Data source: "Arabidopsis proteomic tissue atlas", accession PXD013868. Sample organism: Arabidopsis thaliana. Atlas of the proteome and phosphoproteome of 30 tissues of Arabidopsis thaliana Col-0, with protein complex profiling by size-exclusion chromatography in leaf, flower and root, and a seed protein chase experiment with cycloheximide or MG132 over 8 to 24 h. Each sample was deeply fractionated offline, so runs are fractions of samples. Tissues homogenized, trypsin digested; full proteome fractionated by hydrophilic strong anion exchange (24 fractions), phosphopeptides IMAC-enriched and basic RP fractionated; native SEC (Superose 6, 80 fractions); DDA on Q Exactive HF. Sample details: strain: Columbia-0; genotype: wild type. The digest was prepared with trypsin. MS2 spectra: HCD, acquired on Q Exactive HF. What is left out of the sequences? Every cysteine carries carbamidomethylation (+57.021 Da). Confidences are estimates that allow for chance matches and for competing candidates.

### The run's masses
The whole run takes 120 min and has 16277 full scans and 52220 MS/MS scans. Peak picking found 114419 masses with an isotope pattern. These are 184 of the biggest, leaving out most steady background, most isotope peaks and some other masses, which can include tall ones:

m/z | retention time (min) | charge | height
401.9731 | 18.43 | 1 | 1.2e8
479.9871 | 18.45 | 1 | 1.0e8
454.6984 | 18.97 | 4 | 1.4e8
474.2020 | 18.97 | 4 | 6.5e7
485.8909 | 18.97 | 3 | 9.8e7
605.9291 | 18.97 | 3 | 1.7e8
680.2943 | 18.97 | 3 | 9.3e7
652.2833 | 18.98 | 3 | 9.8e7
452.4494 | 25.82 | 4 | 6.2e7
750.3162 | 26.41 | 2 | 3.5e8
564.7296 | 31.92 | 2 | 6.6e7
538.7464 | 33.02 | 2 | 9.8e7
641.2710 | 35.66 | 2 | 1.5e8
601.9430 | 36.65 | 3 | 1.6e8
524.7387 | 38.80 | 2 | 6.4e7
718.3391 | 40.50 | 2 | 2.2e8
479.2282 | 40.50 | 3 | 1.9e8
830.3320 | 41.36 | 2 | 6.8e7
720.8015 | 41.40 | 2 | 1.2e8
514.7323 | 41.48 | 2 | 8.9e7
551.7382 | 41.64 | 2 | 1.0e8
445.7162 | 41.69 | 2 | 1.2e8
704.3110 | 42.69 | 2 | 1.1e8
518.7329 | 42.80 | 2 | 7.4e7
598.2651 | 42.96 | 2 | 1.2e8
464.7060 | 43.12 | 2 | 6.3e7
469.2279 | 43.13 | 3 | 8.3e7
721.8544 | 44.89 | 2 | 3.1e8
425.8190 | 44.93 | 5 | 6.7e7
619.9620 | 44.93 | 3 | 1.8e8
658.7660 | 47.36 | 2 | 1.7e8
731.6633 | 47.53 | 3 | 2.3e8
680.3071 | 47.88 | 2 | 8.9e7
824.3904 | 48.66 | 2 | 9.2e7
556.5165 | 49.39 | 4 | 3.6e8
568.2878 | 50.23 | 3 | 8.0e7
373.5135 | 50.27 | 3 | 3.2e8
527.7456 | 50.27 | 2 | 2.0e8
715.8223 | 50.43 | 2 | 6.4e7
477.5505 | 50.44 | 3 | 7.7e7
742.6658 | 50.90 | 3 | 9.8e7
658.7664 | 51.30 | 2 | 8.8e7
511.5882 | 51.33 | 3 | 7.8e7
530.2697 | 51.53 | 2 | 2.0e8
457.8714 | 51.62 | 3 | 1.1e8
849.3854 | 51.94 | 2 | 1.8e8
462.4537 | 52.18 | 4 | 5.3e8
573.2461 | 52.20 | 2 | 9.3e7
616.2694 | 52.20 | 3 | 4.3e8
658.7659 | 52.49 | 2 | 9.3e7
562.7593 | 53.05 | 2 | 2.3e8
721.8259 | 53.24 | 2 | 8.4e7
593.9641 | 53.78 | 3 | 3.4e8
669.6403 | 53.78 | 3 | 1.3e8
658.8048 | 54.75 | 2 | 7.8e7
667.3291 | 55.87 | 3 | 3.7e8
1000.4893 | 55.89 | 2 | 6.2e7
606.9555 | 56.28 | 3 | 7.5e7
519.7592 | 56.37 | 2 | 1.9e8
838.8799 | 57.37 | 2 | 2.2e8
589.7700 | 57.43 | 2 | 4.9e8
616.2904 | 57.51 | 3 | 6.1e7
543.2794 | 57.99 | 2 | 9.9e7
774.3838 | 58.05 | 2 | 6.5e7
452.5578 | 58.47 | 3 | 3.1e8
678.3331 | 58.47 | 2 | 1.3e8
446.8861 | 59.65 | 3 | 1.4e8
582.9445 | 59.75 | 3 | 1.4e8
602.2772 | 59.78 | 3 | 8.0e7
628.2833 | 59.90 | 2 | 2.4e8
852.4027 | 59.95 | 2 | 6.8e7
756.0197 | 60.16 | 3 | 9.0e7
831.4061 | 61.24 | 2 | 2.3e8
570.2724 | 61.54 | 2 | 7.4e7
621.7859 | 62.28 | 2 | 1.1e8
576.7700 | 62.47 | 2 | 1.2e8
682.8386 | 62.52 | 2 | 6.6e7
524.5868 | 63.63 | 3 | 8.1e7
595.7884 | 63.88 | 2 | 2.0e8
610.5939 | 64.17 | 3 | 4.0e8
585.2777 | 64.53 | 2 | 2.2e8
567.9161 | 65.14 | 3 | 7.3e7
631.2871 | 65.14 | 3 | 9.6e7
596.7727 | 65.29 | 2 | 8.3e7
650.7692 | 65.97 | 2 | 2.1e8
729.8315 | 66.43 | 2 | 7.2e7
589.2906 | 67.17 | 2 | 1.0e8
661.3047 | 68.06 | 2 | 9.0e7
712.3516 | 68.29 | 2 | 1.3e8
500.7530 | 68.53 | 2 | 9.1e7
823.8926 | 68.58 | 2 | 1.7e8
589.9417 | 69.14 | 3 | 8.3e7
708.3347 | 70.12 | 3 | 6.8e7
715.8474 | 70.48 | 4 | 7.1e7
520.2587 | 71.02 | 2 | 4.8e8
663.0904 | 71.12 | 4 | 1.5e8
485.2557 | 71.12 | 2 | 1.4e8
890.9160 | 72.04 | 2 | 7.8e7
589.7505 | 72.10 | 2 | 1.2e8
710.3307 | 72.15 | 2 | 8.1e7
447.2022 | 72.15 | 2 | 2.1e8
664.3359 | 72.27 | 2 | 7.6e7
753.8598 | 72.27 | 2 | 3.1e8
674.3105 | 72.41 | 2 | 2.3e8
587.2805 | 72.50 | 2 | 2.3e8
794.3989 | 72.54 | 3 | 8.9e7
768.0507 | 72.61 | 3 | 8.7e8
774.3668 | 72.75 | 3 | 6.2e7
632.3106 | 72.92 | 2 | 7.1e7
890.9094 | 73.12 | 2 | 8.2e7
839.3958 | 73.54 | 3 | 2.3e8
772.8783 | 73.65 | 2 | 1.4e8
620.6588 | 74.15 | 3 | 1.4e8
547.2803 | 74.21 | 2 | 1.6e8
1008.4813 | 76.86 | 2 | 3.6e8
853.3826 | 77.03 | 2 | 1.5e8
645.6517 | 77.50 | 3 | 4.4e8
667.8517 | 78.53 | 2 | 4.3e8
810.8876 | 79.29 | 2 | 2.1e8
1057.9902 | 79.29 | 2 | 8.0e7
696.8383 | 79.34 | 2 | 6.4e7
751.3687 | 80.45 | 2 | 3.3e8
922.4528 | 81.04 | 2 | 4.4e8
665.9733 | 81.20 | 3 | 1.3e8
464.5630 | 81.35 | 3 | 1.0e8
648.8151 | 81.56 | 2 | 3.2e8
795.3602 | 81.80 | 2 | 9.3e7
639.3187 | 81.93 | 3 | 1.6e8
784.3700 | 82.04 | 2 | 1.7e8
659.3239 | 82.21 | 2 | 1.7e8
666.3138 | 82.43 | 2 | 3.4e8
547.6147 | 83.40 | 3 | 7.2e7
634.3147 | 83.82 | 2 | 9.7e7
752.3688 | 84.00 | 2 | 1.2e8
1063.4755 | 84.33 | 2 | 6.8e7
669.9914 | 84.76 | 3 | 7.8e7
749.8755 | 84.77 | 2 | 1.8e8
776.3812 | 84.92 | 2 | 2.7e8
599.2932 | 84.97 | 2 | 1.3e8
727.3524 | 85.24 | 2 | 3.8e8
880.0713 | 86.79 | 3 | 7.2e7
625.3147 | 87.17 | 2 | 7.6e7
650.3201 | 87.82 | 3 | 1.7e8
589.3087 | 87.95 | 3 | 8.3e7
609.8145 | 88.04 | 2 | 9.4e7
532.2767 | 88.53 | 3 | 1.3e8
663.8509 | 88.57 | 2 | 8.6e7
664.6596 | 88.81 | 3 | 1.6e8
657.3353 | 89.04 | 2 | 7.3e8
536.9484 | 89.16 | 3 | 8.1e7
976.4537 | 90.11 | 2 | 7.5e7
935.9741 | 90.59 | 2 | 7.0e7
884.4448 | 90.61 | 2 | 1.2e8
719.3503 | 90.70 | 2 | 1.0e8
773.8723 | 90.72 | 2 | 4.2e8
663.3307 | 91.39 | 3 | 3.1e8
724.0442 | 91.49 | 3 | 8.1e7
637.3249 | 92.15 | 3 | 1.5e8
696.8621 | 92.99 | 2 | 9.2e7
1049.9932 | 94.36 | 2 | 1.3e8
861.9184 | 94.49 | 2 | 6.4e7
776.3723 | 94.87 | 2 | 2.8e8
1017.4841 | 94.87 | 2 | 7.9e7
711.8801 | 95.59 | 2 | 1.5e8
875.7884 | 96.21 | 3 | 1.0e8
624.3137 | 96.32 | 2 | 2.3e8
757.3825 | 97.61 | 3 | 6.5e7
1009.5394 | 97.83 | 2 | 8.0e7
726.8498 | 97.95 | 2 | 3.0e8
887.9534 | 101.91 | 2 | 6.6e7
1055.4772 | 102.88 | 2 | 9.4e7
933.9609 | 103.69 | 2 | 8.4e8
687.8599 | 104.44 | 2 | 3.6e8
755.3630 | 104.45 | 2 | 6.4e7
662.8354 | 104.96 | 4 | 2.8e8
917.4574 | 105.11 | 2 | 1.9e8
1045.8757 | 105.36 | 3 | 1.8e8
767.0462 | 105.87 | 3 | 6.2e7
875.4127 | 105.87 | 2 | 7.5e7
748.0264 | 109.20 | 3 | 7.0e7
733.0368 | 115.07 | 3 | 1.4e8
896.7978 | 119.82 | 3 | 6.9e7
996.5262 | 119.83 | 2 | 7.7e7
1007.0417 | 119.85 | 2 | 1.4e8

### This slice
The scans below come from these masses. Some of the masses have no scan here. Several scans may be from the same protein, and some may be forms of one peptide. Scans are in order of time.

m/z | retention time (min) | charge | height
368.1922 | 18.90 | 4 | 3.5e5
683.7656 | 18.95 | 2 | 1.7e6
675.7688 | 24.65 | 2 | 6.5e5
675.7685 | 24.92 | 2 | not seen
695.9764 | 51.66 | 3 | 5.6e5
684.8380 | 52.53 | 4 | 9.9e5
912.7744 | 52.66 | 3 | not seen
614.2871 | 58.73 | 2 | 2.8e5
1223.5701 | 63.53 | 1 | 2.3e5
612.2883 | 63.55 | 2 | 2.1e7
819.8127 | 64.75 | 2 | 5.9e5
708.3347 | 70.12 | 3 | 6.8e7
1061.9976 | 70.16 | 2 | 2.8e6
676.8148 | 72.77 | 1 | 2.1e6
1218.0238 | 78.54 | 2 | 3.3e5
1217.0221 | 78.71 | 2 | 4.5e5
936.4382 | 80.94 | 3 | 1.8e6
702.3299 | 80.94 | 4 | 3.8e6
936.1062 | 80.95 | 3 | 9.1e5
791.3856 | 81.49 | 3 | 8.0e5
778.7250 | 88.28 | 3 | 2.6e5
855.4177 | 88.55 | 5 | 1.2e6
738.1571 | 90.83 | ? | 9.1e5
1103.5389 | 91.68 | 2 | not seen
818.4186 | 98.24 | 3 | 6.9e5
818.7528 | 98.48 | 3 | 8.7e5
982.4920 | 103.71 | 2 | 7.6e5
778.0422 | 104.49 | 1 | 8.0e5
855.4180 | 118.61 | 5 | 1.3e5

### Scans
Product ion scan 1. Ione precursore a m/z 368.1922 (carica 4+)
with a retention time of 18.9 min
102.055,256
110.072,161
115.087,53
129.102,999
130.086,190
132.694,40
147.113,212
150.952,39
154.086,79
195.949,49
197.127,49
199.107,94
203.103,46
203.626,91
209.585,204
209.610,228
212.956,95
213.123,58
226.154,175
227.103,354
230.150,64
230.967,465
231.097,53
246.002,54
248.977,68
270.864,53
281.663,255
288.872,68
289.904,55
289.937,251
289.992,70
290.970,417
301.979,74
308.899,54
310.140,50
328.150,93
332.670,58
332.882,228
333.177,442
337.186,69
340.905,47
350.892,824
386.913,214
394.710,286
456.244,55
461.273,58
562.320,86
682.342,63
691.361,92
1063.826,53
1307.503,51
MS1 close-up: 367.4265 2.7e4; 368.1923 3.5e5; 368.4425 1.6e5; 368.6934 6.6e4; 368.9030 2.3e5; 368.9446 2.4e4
Peak labels: 129.10 y1-H2O, 333.18 y3, 394.71 y7 2+, 102.06 imm E, 281.66 y5 2+, 147.11 y1, 130.09 y1-NH3, 226.15 b2, 328.15 int PET, 691.36 y6, 562.32 y5, 682.34 b6, 332.67 b6-H2O 2+, 461.27 y4, 456.24 int KPET, 310.14 int PET-H2O
Peptide candidates:
1. PKPETEPETKGEK | 0.99
Source protein: Probable protein phosphatase 2C 76 (At5g53140, Q94AT1)

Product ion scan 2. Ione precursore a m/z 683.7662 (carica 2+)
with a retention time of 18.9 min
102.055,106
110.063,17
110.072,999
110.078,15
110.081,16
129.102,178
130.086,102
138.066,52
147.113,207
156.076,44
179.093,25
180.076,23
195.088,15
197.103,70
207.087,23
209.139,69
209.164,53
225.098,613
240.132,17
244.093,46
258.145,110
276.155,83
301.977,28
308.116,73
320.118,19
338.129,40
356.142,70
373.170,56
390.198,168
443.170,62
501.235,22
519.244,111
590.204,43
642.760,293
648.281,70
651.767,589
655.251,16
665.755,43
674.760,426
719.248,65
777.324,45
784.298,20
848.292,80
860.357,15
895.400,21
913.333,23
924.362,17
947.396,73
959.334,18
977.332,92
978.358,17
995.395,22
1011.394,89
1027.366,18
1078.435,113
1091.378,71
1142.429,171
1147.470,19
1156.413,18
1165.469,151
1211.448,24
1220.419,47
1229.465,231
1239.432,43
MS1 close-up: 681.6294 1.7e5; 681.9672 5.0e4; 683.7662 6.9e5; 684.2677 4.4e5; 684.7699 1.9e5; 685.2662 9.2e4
Peak labels: 110.07 imm H, 225.10 b2, 651.77 p-CH4SO 2+, 674.76 p-H2O 2+, 1229.47 y10, 147.11 y1, 129.10 y1-H2O, 1142.43 y9, 390.20 y3, 1165.47 y10-CH4SO, 1078.44 y9-CH4SO, 519.24 y4, 258.15 y2-H2O, 102.06 imm E, 130.09 y1-NH3, 977.33 b8, 1011.39 y8, 276.16 y2, 848.29 b7, 947.40 y8-CH4SO, 1091.38 b9, 648.28 y5, 197.10 a2, 356.14 b3, 719.25 b6, 443.17 b4, 373.17 y3-NH3, 1220.42 b10, 244.09 int EN, 777.32 y6, 590.20 b5, 338.13 b3-H2O, 1211.45 y10-H2O, 207.09 b2-H2O, 913.33 b8-CH4SO, 501.24 y4-H2O, 784.30 b7-CH4SO, 1156.41 b10-CH4SO, 924.36 y7, 655.25 b6-CH4SO, 860.36 y7-CH4SO
Peptide candidates:
1. HSMSM(+15.99)EEENEK | 0.99
Source protein: Multiple C2 domain and transmembrane region protein 6 (MCTP6, Q9SKA3)

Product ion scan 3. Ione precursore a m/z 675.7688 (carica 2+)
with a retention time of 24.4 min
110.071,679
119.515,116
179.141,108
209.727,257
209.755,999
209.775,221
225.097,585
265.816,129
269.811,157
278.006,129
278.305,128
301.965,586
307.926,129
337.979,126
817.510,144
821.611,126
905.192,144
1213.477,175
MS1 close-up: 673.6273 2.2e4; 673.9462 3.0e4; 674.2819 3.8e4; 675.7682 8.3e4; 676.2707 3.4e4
Peak labels: 110.07 imm H, 225.10 b2, 1213.48 y10
Peptide candidates:
1. HSMSMEEENEK | 0.60
Source protein: Multiple C2 domain and transmembrane region protein 6 (MCTP6, Q9SKA3), if the peptide is right

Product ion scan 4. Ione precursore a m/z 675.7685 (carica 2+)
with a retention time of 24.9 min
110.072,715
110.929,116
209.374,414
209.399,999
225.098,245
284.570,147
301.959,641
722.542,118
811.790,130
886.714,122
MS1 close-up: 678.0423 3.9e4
Peak labels: 110.07 imm H, 225.10 b2
Peptide candidates:
1. HSMSMEEENEK | 0.60
Source protein: Multiple C2 domain and transmembrane region protein 6 (MCTP6, Q9SKA3), if the peptide is right

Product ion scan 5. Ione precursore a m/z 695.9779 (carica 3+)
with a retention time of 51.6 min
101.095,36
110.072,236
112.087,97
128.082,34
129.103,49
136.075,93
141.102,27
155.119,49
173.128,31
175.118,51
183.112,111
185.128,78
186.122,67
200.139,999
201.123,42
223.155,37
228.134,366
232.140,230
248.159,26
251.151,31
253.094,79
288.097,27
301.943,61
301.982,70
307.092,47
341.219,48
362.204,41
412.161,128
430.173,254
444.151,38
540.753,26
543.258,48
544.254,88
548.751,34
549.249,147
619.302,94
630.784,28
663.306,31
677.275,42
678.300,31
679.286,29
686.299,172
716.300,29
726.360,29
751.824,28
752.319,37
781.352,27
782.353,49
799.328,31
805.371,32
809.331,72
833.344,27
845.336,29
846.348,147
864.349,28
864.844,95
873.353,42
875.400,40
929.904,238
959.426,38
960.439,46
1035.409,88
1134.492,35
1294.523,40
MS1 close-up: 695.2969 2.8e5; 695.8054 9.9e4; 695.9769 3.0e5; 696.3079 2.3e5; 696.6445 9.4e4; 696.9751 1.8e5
Peak labels: 200.14 a2, 228.13 b2, 929.90 y16 2+, 110.07 imm H, 864.84 y15-NH3 2+, 619.30 y5, 1035.41 y9, 809.33 y14 2+, 129.10 y1-H2O, 341.22 b3, 873.35 y15 2+, 362.20 y3, 1294.52 y11, 1134.49 y10, 805.37 y7, 716.30 y12 2+, 864.35 y15-H2O 2+, 751.82 y13 2+, 248.16 y2
Peptide candidates:
1. NIIQDAHCVDDADQENTK | 0.99
Source protein: Pentatricopeptide repeat-containing protein At5g02830, chloroplastic (At5g02830, Q8GYL7)

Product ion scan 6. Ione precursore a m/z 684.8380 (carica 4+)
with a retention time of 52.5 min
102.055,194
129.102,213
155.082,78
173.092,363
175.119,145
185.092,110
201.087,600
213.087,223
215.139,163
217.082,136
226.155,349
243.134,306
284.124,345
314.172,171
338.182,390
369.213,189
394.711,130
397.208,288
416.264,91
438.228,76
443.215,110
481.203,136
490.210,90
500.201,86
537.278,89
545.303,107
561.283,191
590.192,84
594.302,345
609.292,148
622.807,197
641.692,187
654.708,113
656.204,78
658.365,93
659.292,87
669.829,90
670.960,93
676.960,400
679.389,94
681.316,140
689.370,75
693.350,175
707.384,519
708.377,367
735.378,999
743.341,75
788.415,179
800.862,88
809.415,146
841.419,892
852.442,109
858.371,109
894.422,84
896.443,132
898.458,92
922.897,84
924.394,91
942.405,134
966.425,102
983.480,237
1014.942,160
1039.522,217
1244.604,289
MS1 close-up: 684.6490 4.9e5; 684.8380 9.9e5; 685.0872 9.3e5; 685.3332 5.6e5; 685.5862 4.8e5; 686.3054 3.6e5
Peak labels: 735.38 y13 2+, 841.42 y15 2+, 201.09 b2, 173.09 a2, 284.12 int PDA, 1244.60 y11, 397.21 int PDAI, 1039.52 y19 2+, 129.10 y1-H2O, 622.81 y11 2+, 102.06 imm E, 561.28 y15 3+, 788.42 y7, 693.35 y19 3+, 314.17 b3, 609.29 int PDAIPD, 942.41 b9, 394.71 y7 2+, 443.22 b4, 924.39 b9-H2O, 659.29 b6
Peptide candidates:
1. AELESEPDAIPDPKPETEPETKGEK | 0.90
Source protein: Probable protein phosphatase 2C 76 (At5g53140, Q94AT1)
Apparently also in the isolation window: AHGTAVGLPSEDDM(+15.99)GNSEVGHNALGAGR [z=4] - 175.12 y1, 537.28 b6, 594.30 b7, 658.37 y7, 707.38 b8, 852.44 y9

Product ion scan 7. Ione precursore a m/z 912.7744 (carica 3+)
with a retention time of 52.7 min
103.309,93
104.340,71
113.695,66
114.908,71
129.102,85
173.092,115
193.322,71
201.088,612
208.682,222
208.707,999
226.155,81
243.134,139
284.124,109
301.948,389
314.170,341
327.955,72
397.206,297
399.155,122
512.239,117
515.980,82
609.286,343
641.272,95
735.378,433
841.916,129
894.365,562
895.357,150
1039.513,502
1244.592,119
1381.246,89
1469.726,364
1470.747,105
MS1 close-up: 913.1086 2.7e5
The same neutral mass as scan 6, in a different charge state and at about the same time. Shared peaks include that scan's b2, b3, y11, y13 2+ and y19 2+.
Peak labels: 201.09 b2, 1039.51 y19 2+, 735.38 y13 2+, 1469.73 y13, 609.29 int PDAIPD, 314.17 b3, 397.21 int PDAI, 1244.59 y11, 512.24 b5-H2O, 173.09 a2, 284.12 int PDA, 641.27 b6-H2O, 129.10 y1-H2O
Peptide candidates:
1. AELESEPDAIPDPKPETEPETKGEK | 0.60
Source protein: Probable protein phosphatase 2C 76 (At5g53140, Q94AT1), if the peptide is right

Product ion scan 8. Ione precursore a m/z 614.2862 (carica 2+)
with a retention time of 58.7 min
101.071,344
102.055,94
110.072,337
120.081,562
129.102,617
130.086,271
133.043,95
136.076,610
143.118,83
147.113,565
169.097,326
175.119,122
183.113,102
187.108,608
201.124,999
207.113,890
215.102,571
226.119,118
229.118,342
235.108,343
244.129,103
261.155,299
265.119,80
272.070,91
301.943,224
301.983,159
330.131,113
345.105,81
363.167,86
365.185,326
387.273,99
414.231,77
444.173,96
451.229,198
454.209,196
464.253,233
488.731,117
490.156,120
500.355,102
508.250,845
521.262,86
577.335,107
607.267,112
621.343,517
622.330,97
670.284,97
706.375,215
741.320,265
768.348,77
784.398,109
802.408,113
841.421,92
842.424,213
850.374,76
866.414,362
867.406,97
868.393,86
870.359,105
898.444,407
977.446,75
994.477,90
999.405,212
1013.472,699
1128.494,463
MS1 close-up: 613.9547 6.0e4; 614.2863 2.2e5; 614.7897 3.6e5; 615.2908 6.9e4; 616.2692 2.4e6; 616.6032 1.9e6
Peak labels: 508.25 y5, 1013.47 y10, 129.10 y1-H2O, 136.08 imm Y, 187.11 a2, 215.10 b2, 147.11 y1, 621.34 y6, 1128.49 y11, 898.44 y9, 130.09 y1-NH3, 451.23 y4, 330.13 b3, 784.40 y7, 444.17 b5, 841.42 y8, 345.11 int DDGG
Peptide candidates:
1. VDDGGYIGGGW(+3.99)K | 0.85
Source protein: Probable protein phosphatase 2C 76 (At5g53140, Q94AT1)

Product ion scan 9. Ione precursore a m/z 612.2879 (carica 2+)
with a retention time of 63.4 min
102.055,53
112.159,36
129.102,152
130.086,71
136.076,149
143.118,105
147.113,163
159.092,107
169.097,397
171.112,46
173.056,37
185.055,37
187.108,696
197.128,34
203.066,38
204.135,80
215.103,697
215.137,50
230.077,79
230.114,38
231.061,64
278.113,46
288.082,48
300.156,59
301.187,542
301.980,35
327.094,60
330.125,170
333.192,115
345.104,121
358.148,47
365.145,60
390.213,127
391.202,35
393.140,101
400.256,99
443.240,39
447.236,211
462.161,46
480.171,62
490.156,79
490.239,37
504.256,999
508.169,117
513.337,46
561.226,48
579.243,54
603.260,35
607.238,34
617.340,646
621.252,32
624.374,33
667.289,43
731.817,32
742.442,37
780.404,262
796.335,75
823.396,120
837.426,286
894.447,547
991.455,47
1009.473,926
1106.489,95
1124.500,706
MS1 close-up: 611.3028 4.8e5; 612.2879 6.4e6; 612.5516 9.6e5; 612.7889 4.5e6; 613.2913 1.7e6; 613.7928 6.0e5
Against scan 8, the neutral mass is about 4.00 Da lighter. Shared peaks include scan 8's b2 and y1. Shifted by that mass: that scan's y4 to 447.24, y5 to 504.26, y6 to 617.34, y7 to 780.40, y8 to 837.43.
Peak labels: 504.26 y5, 1009.47 y10, 1124.50 y11, 215.10 b2, 187.11 a2, 617.34 y6, 894.45 y9, 837.43 y8, 780.40 y7, 447.24 y4, 147.11 y1, 129.10 y1-H2O, 136.08 imm Y, 390.21 y3, 345.10 int DDGG, 333.19 y2, 159.09 imm W, 143.12 int IG-CO, 393.14 int DGGY, 1106.49 y11-H2O, 230.08 int DGG, 130.09 y1-NH3, 231.06 int DD, 579.24 a6, 288.08 int DDG, 991.46 y10-H2O, 278.11 int GGY, 171.11 int IG, 203.07 int DD-CO, 173.06 int DG, 607.24 b6
Peptide candidates:
1. VDDGGYIGGGWK | 0.99
Source protein: Probable protein phosphatase 2C 76 (At5g53140, Q94AT1)
Apparently also in the isolation window: VSEKDSEKGEEDEELTQLVPGK [z=4] - 204.14 y2, 301.19 y3, 400.26 y4, 513.34 y5, 742.44 y7

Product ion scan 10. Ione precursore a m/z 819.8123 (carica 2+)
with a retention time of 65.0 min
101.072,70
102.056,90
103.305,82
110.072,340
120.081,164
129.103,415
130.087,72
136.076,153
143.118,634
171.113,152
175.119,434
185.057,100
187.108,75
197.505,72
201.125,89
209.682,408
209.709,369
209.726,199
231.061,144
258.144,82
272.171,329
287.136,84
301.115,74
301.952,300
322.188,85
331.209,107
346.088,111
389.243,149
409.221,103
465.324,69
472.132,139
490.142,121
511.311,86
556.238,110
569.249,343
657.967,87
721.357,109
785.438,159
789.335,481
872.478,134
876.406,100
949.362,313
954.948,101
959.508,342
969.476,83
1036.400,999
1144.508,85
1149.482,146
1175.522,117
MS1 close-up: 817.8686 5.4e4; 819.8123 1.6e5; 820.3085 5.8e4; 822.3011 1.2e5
Peak labels: 1036.40 y8, 789.34 y6, 175.12 y1, 569.25 y4, 949.36 y7, 120.08 imm F, 136.08 imm Y, 1149.48 y9, 231.06 b2, 472.13 b5-H2O, 490.14 b5, 346.09 b3, 409.22 y3, 322.19 y2, 258.14 int GSL
Peptide candidates:
1. N(+0.98)DDGSLSCGYCSFR | 0.98
Source protein: Probable protein phosphatase 2C 76 (At5g53140, Q94AT1)

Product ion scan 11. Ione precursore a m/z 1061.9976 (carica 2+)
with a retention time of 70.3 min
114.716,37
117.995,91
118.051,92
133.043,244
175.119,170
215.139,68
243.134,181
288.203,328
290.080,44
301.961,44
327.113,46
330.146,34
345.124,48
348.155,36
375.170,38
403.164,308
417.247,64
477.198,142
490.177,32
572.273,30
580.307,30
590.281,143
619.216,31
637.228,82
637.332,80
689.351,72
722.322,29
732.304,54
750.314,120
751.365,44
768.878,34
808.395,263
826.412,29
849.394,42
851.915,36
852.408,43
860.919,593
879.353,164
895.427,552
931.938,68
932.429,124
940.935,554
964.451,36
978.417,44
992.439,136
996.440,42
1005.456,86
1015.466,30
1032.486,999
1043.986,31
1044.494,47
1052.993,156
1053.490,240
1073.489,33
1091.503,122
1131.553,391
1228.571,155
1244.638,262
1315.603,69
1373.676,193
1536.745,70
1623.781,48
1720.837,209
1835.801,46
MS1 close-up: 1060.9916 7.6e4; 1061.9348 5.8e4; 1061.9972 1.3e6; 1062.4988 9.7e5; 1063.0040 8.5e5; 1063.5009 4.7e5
Peak labels: 1032.49 y9, 860.92 y15 2+, 940.94 y16 2+, 895.43 y8, 1131.55 y10, 288.20 y2, 403.16 b3, 808.40 y7, 1244.64 y11, 133.04 imm C(cam), 1053.49 p-NH3 2+, 1720.84 y15, 1373.68 y12, 243.13 b2, 175.12 y1, 879.35 b7, 1052.99 p-H2O 2+, 1228.57 b10, 590.28 int PSYEL, 477.20 int PSYE, 992.44 b8, 932.43 y16-NH3 2+, 1091.50 b9, 750.31 b6, 1005.46 y17 2+, 637.33 y5, 689.35 int PSYELV, 1536.75 y13, 1315.60 b11, 215.14 a2, 931.94 y16-H2O 2+, 417.25 y3, 732.30 b6-H2O, 1623.78 y14, 345.12 int CPS, 327.11 int CPS-H2O, 1835.80 b16, 751.37 y6, 290.08 int EC, 852.41 y15-NH3 2+, 996.44 y17-H2O 2+, 375.17 a3, 851.92 y15-H2O 2+, 964.45 a8, 348.16 int PSY, 330.15 int PSY-H2O, 768.88 y13 2+, 1073.49 b9-H2O, 1015.47 y9-NH3, 580.31 y4, 722.32 a6
Peptide candidates:
1. IECPSYELVHSGNGYEIR | 0.99
Source protein: hypothetical protein (AXX17_At1g17890, A0A178W6J0)

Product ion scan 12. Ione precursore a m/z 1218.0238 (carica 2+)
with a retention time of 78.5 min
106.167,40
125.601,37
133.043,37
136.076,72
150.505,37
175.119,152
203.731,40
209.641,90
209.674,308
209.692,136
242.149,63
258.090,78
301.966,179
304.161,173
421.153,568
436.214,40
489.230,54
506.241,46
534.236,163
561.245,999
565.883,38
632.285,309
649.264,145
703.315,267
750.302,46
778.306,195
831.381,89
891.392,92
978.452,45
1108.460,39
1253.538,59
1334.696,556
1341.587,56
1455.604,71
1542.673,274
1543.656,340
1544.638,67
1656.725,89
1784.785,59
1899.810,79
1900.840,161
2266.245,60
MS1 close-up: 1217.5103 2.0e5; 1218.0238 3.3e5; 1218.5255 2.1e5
Peak labels: 561.25 y4, 421.15 b3, 632.29 y5, 1542.67 y14, 703.32 y6, 778.31 b6, 304.16 y2, 534.24 b4, 175.12 y1, 649.26 b5, 891.39 b7, 831.38 y7, 1899.81 y17, 258.09 b2, 136.08 imm Y, 1455.60 b13, 1784.79 y16, 1253.54 y11, 489.23 int PYLD, 506.24 a4, 978.45 y8, 133.04 a1
Peptide candidates:
1. CPYLDEISDSSTSFQAAPCER isolated at M+2 | 0.99
Source protein: DENN (AEX-3) domain-containing protein (MOK9.21, F4JZV9)

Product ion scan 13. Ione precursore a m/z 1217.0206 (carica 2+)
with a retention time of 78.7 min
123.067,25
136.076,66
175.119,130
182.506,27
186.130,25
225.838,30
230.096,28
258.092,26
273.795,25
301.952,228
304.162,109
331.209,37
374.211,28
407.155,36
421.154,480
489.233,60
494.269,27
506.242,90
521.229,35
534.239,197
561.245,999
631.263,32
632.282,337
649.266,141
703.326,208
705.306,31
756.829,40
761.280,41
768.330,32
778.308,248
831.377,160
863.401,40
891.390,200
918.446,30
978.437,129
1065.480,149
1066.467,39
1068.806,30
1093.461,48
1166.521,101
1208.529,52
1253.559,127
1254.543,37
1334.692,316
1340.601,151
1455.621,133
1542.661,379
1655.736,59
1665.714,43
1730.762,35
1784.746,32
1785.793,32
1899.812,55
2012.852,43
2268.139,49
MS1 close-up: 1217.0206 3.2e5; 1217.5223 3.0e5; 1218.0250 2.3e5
Peak labels: 561.25 y4, 421.15 b3, 1542.66 y14, 632.28 y5, 778.31 b6, 703.33 y6, 891.39 b7, 534.24 b4, 831.38 y7, 1340.60 y12, 1065.48 y9, 649.27 b5, 1455.62 b13, 175.12 y1, 978.44 b8, 1253.56 y11, 304.16 y2, 1166.52 y10, 506.24 a4, 136.08 imm Y, 489.23 int PYLD, 1655.74 y15, 1899.81 y17, 1208.53 p-NH3 2+, 1093.46 b9, 863.40 a7, 631.26 b5-H2O, 1784.75 y16, 230.10 a2, 258.09 b2
Peptide candidates:
1. CPYLDEISDSSTSFQAAPCER | 0.99
Source protein: DENN (AEX-3) domain-containing protein (MOK9.21, F4JZV9)

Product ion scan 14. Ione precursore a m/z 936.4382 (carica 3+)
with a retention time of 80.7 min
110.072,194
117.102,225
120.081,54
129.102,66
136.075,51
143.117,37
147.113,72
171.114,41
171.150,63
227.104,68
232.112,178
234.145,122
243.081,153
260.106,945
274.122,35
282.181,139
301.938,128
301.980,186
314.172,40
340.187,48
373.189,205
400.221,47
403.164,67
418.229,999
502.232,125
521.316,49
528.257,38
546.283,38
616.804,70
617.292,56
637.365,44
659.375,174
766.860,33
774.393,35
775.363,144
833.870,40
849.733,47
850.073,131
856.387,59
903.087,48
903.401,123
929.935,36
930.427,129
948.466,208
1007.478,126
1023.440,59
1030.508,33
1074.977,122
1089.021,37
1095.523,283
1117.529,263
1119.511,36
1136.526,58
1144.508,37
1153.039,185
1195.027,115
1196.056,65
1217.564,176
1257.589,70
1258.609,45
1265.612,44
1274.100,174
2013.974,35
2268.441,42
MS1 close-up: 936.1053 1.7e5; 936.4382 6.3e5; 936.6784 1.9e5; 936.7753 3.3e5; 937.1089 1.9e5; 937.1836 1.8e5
Peak labels: 418.23 y4, 260.11 b2, 1095.52 y10, 1117.53 y20 2+, 948.47 y9, 373.19 b3, 110.07 imm H, 1153.04 y21 2+, 232.11 a2, 1217.56 y22 2+, 659.38 y6, 1274.10 y23 2+, 775.36 y14 2+, 850.07 y23 3+ M+1, 930.43 b8, 1007.48 y18 2+, 502.23 b4, 234.15 y2, 1195.03 b21 2+, 147.11 y1, 1257.59 b11, 616.80 y11 2+, 403.16 int CIE, 129.10 y1-H2O, 856.39 b15 2+, 120.08 imm F, 136.08 imm Y, 903.09 y24 3+, 400.22 y4-H2O, 849.73 y23 3+, 1265.61 y23-NH3 2+, 314.17 int IEA, 546.28 y5, 1089.02 y19 2+, 1144.51 y21-NH3 2+, 929.94 b16 2+, 774.39 y7, 2013.97 y18, 274.12 int CI, 766.86 y14-NH3 2+
Peptide candidates:
1. VCIEAGYHVLDESTHFSSDLQPSSK isolated at M+1 | 0.99
Source protein: Multiple C2 domain and transmembrane region protein 6 (MCTP6, Q9SKA3)

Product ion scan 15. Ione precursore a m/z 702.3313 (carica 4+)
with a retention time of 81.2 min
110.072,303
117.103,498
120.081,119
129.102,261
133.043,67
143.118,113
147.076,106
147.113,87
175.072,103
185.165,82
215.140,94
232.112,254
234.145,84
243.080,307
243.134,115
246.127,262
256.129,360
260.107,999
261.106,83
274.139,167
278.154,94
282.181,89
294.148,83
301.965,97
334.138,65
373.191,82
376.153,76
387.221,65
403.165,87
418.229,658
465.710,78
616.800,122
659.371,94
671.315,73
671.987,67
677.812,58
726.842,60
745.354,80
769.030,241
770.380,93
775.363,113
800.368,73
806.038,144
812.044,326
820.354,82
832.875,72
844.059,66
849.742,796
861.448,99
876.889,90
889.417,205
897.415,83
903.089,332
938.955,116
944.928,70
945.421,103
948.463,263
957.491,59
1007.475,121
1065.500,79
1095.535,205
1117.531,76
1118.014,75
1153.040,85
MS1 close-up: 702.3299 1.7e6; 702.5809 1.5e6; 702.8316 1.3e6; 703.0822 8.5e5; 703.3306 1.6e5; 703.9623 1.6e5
Peak labels: 260.11 b2, 849.74 y23 3+, 418.23 y4, 903.09 y24 3+, 812.04 y22 3+, 110.07 imm H, 948.46 y9, 129.10 y1-H2O, 232.11 a2, 769.03 y21 3+, 1095.54 y10, 889.42 y16 2+, 616.80 y11 2+, 1007.48 y18 2+, 120.08 imm F, 938.96 y17 2+, 243.13 int IE, 775.36 y14 2+, 147.08 int SS-CO, 175.07 int SS, 215.14 int IE-CO, 659.37 y6, 403.17 int CIE, 147.11 y1, 1153.04 y21 2+, 234.15 y2, 373.19 b3, 745.35 y20 3+, 465.71 b8 2+, 1117.53 y20 2+, 832.88 y15 2+, 133.04 imm C(cam), 671.99 y18 3+
Peptide candidates:
1. VCIEAGYHVLDESTHFSSDLQPSSK | 0.99
Source protein: Multiple C2 domain and transmembrane region protein 6 (MCTP6, Q9SKA3)

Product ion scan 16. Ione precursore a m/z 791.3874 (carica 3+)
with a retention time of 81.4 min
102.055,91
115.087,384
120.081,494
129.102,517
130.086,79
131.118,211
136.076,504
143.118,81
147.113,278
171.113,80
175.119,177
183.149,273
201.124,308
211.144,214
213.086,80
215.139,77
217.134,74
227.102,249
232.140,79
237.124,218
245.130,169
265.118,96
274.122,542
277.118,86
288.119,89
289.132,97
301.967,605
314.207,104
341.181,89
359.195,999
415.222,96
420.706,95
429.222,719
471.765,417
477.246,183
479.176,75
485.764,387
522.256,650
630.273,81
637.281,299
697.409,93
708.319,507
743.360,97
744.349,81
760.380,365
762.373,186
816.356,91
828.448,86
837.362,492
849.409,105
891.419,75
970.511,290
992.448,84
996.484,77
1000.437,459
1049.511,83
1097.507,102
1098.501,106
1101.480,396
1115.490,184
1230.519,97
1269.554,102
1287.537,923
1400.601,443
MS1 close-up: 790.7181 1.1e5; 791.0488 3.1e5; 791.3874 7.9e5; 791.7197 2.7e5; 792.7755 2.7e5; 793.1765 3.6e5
Peak labels: 359.20 y3, 1287.54 y11, 429.22 b7 2+, 522.26 y4, 274.12 b2, 129.10 y1-H2O, 708.32 y6, 136.08 imm Y, 120.08 imm F, 837.36 y7, 1000.44 y8, 1400.60 y12, 1101.48 y9, 485.76 b8 2+, 760.38 b6, 637.28 y5, 970.51 b8, 147.11 y1, 183.15 int PL-CO, 237.12 int TY-CO, 211.14 int PL, 477.25 b8-NH3 2+, 245.13 int PF, 289.13 int CK, 1230.52 y10, 743.36 b6-NH3, 265.12 int TY, 420.71 b7-NH3 2+, 102.06 imm E, 288.12 int GET, 341.18 y3-H2O, 143.12 int LG-CO, 213.09 int PD, 171.11 int LG, 130.09 y1-NH3, 479.18 int YEAD, 217.13 int PF-CO
Peptide candidates:
1. ICKPFNPLLGETYEADYPDK isolated at M+2 | 0.99
Source protein: Oxysterol-binding protein-related protein 1C (ORP1C, Q8L751)

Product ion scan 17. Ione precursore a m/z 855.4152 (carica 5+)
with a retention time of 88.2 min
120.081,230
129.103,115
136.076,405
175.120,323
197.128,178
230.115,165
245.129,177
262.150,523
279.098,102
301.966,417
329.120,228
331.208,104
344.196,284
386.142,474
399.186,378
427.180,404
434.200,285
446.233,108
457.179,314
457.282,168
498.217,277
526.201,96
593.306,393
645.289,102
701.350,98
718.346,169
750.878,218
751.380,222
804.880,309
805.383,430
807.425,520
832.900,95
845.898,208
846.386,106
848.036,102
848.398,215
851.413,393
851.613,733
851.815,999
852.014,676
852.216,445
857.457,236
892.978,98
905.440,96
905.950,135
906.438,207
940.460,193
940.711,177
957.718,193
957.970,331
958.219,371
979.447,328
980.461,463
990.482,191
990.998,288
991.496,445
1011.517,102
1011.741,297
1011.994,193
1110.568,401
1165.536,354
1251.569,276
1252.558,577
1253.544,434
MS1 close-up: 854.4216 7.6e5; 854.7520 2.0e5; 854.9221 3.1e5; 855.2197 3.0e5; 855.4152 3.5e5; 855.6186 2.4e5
Peak labels: 851.82 p-NH3 5+ M+1, 851.61 p-NH3 5+, 852.01 p-NH3 5+ M+2, 262.15 y2, 807.43 y15 2+, 980.46 y9, 852.22 p-NH3 5+ M+3, 805.38 b14-H2O 2+, 136.08 imm Y, 427.18 b4-NH3, 851.41 p-H2O 5+, 1165.54 b21 2+, 175.12 y1, 434.20 y4, 498.22 b5-NH3, 120.08 imm F, 751.38 y14 2+ M+1, 750.88 y14 2+, 245.13 y2-NH3, 718.35 y7, 230.12 b2, 645.29 b6-NH3, 701.35 y13 2+
Peptide candidates:
1. QTDVAFLESEKDTYRDDGSTASAAVLVGNHLYVANVGDSR isolated at M+2 | 0.80
2. QTDVAFLESEKDTYRDDGSTASAAVLVGN(+0.98)HLYVANVGDSR isolated at M+1 | 0.05
Source protein: Probable protein phosphatase 2C 76 (At5g53140, Q94AT1)

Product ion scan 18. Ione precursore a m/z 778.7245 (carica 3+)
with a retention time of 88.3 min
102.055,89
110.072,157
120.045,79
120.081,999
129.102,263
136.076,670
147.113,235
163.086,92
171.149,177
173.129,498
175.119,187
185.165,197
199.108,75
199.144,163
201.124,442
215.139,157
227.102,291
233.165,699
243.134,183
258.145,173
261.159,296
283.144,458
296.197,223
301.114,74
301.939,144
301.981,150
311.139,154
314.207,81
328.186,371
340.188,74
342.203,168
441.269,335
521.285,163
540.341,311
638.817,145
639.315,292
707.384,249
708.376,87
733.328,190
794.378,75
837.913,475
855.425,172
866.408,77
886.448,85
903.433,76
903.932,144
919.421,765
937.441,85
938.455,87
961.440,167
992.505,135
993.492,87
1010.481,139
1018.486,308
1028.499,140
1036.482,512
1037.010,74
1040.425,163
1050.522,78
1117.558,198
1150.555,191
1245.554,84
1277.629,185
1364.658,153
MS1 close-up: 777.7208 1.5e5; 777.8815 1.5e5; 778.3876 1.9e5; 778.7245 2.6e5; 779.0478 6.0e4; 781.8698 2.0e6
Peak labels: 136.08 imm Y, 173.13 a2, 837.91 y16 2+, 201.12 b2, 129.10 y1-H2O, 147.11 y1, 296.20 b3-H2O, 903.93 y17 2+ M+1, 1010.48 y19 2+, 102.06 imm E, 314.21 b3, 903.43 y17 2+
Peptide candidates:
1. ISLVDMPPEKVDDGGYIGGGWK isolated at M+1 | 0.60
Source protein: Probable protein phosphatase 2C 76 (At5g53140, Q94AT1), if the peptide is right

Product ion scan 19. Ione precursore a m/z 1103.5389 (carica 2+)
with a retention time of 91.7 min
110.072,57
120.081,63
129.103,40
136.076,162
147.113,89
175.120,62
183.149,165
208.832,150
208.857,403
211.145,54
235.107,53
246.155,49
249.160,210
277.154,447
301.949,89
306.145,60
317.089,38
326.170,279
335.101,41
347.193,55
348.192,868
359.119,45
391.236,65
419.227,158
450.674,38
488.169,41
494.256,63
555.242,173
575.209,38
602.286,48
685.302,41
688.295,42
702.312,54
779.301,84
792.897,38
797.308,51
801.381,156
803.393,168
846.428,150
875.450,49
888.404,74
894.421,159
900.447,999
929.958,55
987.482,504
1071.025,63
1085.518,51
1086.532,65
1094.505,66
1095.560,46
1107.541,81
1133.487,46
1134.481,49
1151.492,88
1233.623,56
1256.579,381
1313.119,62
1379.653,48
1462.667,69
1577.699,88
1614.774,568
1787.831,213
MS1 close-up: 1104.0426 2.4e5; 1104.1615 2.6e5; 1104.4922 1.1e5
Peak labels: 900.45 y8, 348.19 b3, 987.48 y9, 277.15 b2, 326.17 int PID, 1787.83 y17, 249.16 a2, 555.24 int PIDGGD, 803.39 y7, 183.15 int PI-CO, 136.08 imm Y, 894.42 y17 2+, 419.23 b4, 147.11 y1, 1577.70 y15, 1462.67 y14, 1086.53 y10, 391.24 a4, 494.26 y4, 120.08 imm F, 306.15 int YAA, 1233.62 y11, 929.96 y18 2+, 347.19 y3, 211.15 int PI, 235.11 int YA, 129.10 y1-H2O
Peptide candidates:
1. IYAAPIDGGDFVSPPPDFAEK | 0.99
Source protein: Multiple C2 domain and transmembrane region protein 6 (MCTP6, Q9SKA3)

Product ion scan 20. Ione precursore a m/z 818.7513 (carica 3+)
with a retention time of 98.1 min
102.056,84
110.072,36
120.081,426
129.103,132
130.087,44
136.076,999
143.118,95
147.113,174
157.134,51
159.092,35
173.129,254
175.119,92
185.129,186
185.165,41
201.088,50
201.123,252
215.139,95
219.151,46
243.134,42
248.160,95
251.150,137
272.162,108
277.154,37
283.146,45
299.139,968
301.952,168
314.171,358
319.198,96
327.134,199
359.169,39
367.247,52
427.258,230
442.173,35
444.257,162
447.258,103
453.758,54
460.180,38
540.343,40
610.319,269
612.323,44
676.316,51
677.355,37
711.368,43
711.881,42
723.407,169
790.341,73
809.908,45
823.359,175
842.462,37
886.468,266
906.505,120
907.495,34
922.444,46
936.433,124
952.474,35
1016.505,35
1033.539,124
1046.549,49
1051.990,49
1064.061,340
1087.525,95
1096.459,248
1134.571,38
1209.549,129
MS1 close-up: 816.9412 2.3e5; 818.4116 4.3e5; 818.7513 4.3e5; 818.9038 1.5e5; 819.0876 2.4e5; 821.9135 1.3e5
Peak labels: 136.08 imm Y, 299.14 a2, 120.08 imm F, 314.17 int ELA, 1064.06 y18 2+, 610.32 y5, 886.47 y7, 327.13 b2, 185.13 int LA, 147.11 y1, 723.41 y6, 129.10 y1-H2O, 1033.54 y8, 447.26 y4, 319.20 y3, 248.16 y2, 215.14 int EL-CO, 102.06 imm E, 367.25 int PLR, 157.13 int LA-CO, 201.09 int AE, 130.09 y1-NH3, 243.13 int EL, 677.36 y17 3+, 277.15 int YL, 1016.51 y8-NH3
Peptide candidates:
1. YYPLRPELAESTFYLYQATK isolated at M+1 | 0.99
Source protein: Alpha-mannosidase I MNS5 (MNS5, Q9SXC9)

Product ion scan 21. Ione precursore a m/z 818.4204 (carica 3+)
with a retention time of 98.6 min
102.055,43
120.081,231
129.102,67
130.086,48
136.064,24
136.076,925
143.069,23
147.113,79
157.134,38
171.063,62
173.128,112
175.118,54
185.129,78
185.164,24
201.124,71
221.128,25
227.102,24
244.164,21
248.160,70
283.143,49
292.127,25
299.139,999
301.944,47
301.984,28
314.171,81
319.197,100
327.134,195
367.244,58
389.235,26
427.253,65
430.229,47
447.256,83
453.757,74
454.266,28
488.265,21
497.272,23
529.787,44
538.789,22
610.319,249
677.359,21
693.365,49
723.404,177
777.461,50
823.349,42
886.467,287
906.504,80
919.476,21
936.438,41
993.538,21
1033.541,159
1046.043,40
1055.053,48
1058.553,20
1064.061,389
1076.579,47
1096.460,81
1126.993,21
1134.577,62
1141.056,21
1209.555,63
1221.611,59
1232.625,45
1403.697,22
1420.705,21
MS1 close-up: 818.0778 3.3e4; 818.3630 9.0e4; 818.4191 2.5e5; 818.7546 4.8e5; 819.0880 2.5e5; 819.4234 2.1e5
Peak labels: 299.14 a2, 136.08 imm Y, 1064.06 y18 2+, 886.47 y7, 610.32 y5, 120.08 imm F, 327.13 b2, 723.40 y6, 1033.54 y8, 319.20 y3, 447.26 y4, 314.17 int ELA, 147.11 y1, 185.13 int LA, 248.16 y2, 129.10 y1-H2O, 1134.58 y9, 1221.61 y10, 367.24 int PLR, 693.37 b5, 130.09 y1-NH3, 1055.05 y18-H2O 2+, 430.23 y4-NH3, 1232.63 b10, 102.06 imm E, 157.13 int LA-CO, 292.13 int YQ, 227.10 int PE, 1403.70 b12-NH3, 677.36 y17 3+, 919.48 b7, 1420.71 b12
Peptide candidates:
1. YYPLRPELAESTFYLYQATK | 0.99
Source protein: Alpha-mannosidase I MNS5 (MNS5, Q9SXC9)

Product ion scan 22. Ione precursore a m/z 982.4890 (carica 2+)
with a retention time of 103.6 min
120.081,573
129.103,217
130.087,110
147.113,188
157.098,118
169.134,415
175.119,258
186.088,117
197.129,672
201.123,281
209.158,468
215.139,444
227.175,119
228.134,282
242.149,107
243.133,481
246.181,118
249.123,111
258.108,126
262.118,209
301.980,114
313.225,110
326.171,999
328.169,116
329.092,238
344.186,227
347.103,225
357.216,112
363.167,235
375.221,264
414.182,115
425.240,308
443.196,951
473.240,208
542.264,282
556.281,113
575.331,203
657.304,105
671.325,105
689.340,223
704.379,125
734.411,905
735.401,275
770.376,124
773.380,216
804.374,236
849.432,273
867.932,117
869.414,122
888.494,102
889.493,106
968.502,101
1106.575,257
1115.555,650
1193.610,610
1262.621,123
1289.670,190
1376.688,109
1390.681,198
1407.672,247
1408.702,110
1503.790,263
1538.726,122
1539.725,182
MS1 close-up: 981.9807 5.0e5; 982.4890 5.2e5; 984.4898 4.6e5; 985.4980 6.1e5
Peak labels: 326.17 b3, 443.20 int PVMD, 734.41 y6, 1193.61 y11, 425.24 b4, 542.26 int PVMDV, 201.12 a2, 849.43 y7, 375.22 y3, 1106.58 y10, 129.10 y1-H2O, 1390.68 y13-NH3, 147.11 y1, 1539.73 y14 M+1, 770.38 b7, 1538.73 y14, 246.18 y2, 867.93 y16 2+, 328.17 int PVM, 556.28 b5, 357.22 y3-H2O, 130.09 y1-NH3
Peptide candidates:
1. DLPVMDVSGSLDPYVEVK isolated at M+1 | 0.99
Source protein: Multiple C2 domain and transmembrane region protein 6 (MCTP6, Q9SKA3)

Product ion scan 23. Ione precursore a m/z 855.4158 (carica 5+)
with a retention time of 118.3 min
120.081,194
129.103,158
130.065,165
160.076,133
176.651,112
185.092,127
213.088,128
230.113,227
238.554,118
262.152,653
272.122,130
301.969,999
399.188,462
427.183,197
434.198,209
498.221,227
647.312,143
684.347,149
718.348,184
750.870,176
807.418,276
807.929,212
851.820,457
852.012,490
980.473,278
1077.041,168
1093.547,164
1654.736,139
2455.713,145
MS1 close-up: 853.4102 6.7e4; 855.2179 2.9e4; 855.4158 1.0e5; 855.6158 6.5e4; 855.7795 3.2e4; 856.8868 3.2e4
Peak labels: 262.15 y2, 980.47 y9, 807.42 y15 2+, 230.11 b2, 498.22 b5-NH3, 434.20 y4, 427.18 b4-NH3, 120.08 imm F, 718.35 y7, 750.87 y14 2+, 1093.55 y10, 647.31 y6, 272.12 int VGD, 213.09 b2-NH3
Peptide candidates:
1. QTDVAFLESEKDTYRDDGSTASAAVLVGNHLYVANVGDSR isolated at M+2 | 0.55
Source protein: Probable protein phosphatase 2C 76 (At5g53140, Q94AT1), if the peptide is right

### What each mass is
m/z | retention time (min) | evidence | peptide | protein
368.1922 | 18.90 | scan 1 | PKPETEPETKGEK | At5g53140
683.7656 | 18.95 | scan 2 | HSMSM(+15.99)EEENEK | MCTP6
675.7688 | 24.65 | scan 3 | HSMSMEEENEK (uncertain) | MCTP6, if the peptide is right
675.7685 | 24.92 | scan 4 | HSMSMEEENEK (uncertain) | MCTP6, if the peptide is right
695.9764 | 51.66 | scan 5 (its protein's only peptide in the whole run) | NIIQDAHCVDDADQENTK | At5g02830 (rests on one peptide)
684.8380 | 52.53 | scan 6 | AELESEPDAIPDPKPETEPETKGEK | At5g53140
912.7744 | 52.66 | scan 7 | AELESEPDAIPDPKPETEPETKGEK (uncertain) | At5g53140, if the peptide is right
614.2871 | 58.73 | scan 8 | VDDGGYIGGGW(+3.99)K | At5g53140
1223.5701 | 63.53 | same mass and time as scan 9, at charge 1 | VDDGGYIGGGWK | At5g53140
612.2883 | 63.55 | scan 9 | VDDGGYIGGGWK | At5g53140
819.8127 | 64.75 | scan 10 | N(+0.98)DDGSLSCGYCSFR | At5g53140
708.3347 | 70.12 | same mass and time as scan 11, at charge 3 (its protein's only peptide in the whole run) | IECPSYELVHSGNGYEIR | hypothetical protein (A0A178W6J0) (rests on one peptide)
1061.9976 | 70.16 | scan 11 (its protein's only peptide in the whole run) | IECPSYELVHSGNGYEIR | hypothetical protein (A0A178W6J0) (rests on one peptide)
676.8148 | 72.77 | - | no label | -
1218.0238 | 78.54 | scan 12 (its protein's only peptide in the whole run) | CPYLDEISDSSTSFQAAPCER isolated at M+2 | MOK9.21 (rests on one peptide)
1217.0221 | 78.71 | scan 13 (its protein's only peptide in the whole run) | CPYLDEISDSSTSFQAAPCER | MOK9.21 (rests on one peptide)
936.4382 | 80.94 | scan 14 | VCIEAGYHVLDESTHFSSDLQPSSK isolated at M+1 | MCTP6
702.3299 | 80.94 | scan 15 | VCIEAGYHVLDESTHFSSDLQPSSK | MCTP6
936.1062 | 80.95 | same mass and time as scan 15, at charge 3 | VCIEAGYHVLDESTHFSSDLQPSSK | MCTP6
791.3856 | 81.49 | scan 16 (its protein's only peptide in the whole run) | ICKPFNPLLGETYEADYPDK isolated at M+2 | ORP1C (rests on one peptide)
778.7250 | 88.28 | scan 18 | ISLVDMPPEKVDDGGYIGGGWK isolated at M+1 (uncertain) | At5g53140, if the peptide is right
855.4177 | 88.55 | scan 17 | QTDVAFLESEKDTYRDDGSTASAAVLVGNHLYVANVGDSR isolated at M+2 (uncertain) | At5g53140
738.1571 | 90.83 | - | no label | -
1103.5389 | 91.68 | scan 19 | IYAAPIDGGDFVSPPPDFAEK | MCTP6
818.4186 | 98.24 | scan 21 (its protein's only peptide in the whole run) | YYPLRPELAESTFYLYQATK | MNS5 (rests on one peptide)
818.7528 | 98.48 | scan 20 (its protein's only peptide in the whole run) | YYPLRPELAESTFYLYQATK isolated at M+1 | MNS5 (rests on one peptide)
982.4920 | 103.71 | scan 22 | DLPVMDVSGSLDPYVEVK isolated at M+1 | MCTP6
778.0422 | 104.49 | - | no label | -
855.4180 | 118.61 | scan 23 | QTDVAFLESEKDTYRDDGSTASAAVLVGNHLYVANVGDSR isolated at M+2 (uncertain) | At5g53140, if the peptide is right

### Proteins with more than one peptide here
- Scans 1, 6, 8, 9, 10 and 17: 5 peptides of Probable protein phosphatase 2C 76 (At5g53140, Q94AT1). These scans cover residues 83-108, 176-215 and 393-417 of its 420 residues. Scans 7, 18 and 23 may belong here too.
- Scans 2, 14, 15, 19 and 22: 4 peptides of Multiple C2 domain and transmembrane region protein 6 (MCTP6, Q9SKA3). These scans cover residues 126-146, 305-322, 567-577 and 590-614 of its 1029 residues. Scans 3 and 4 may belong here too.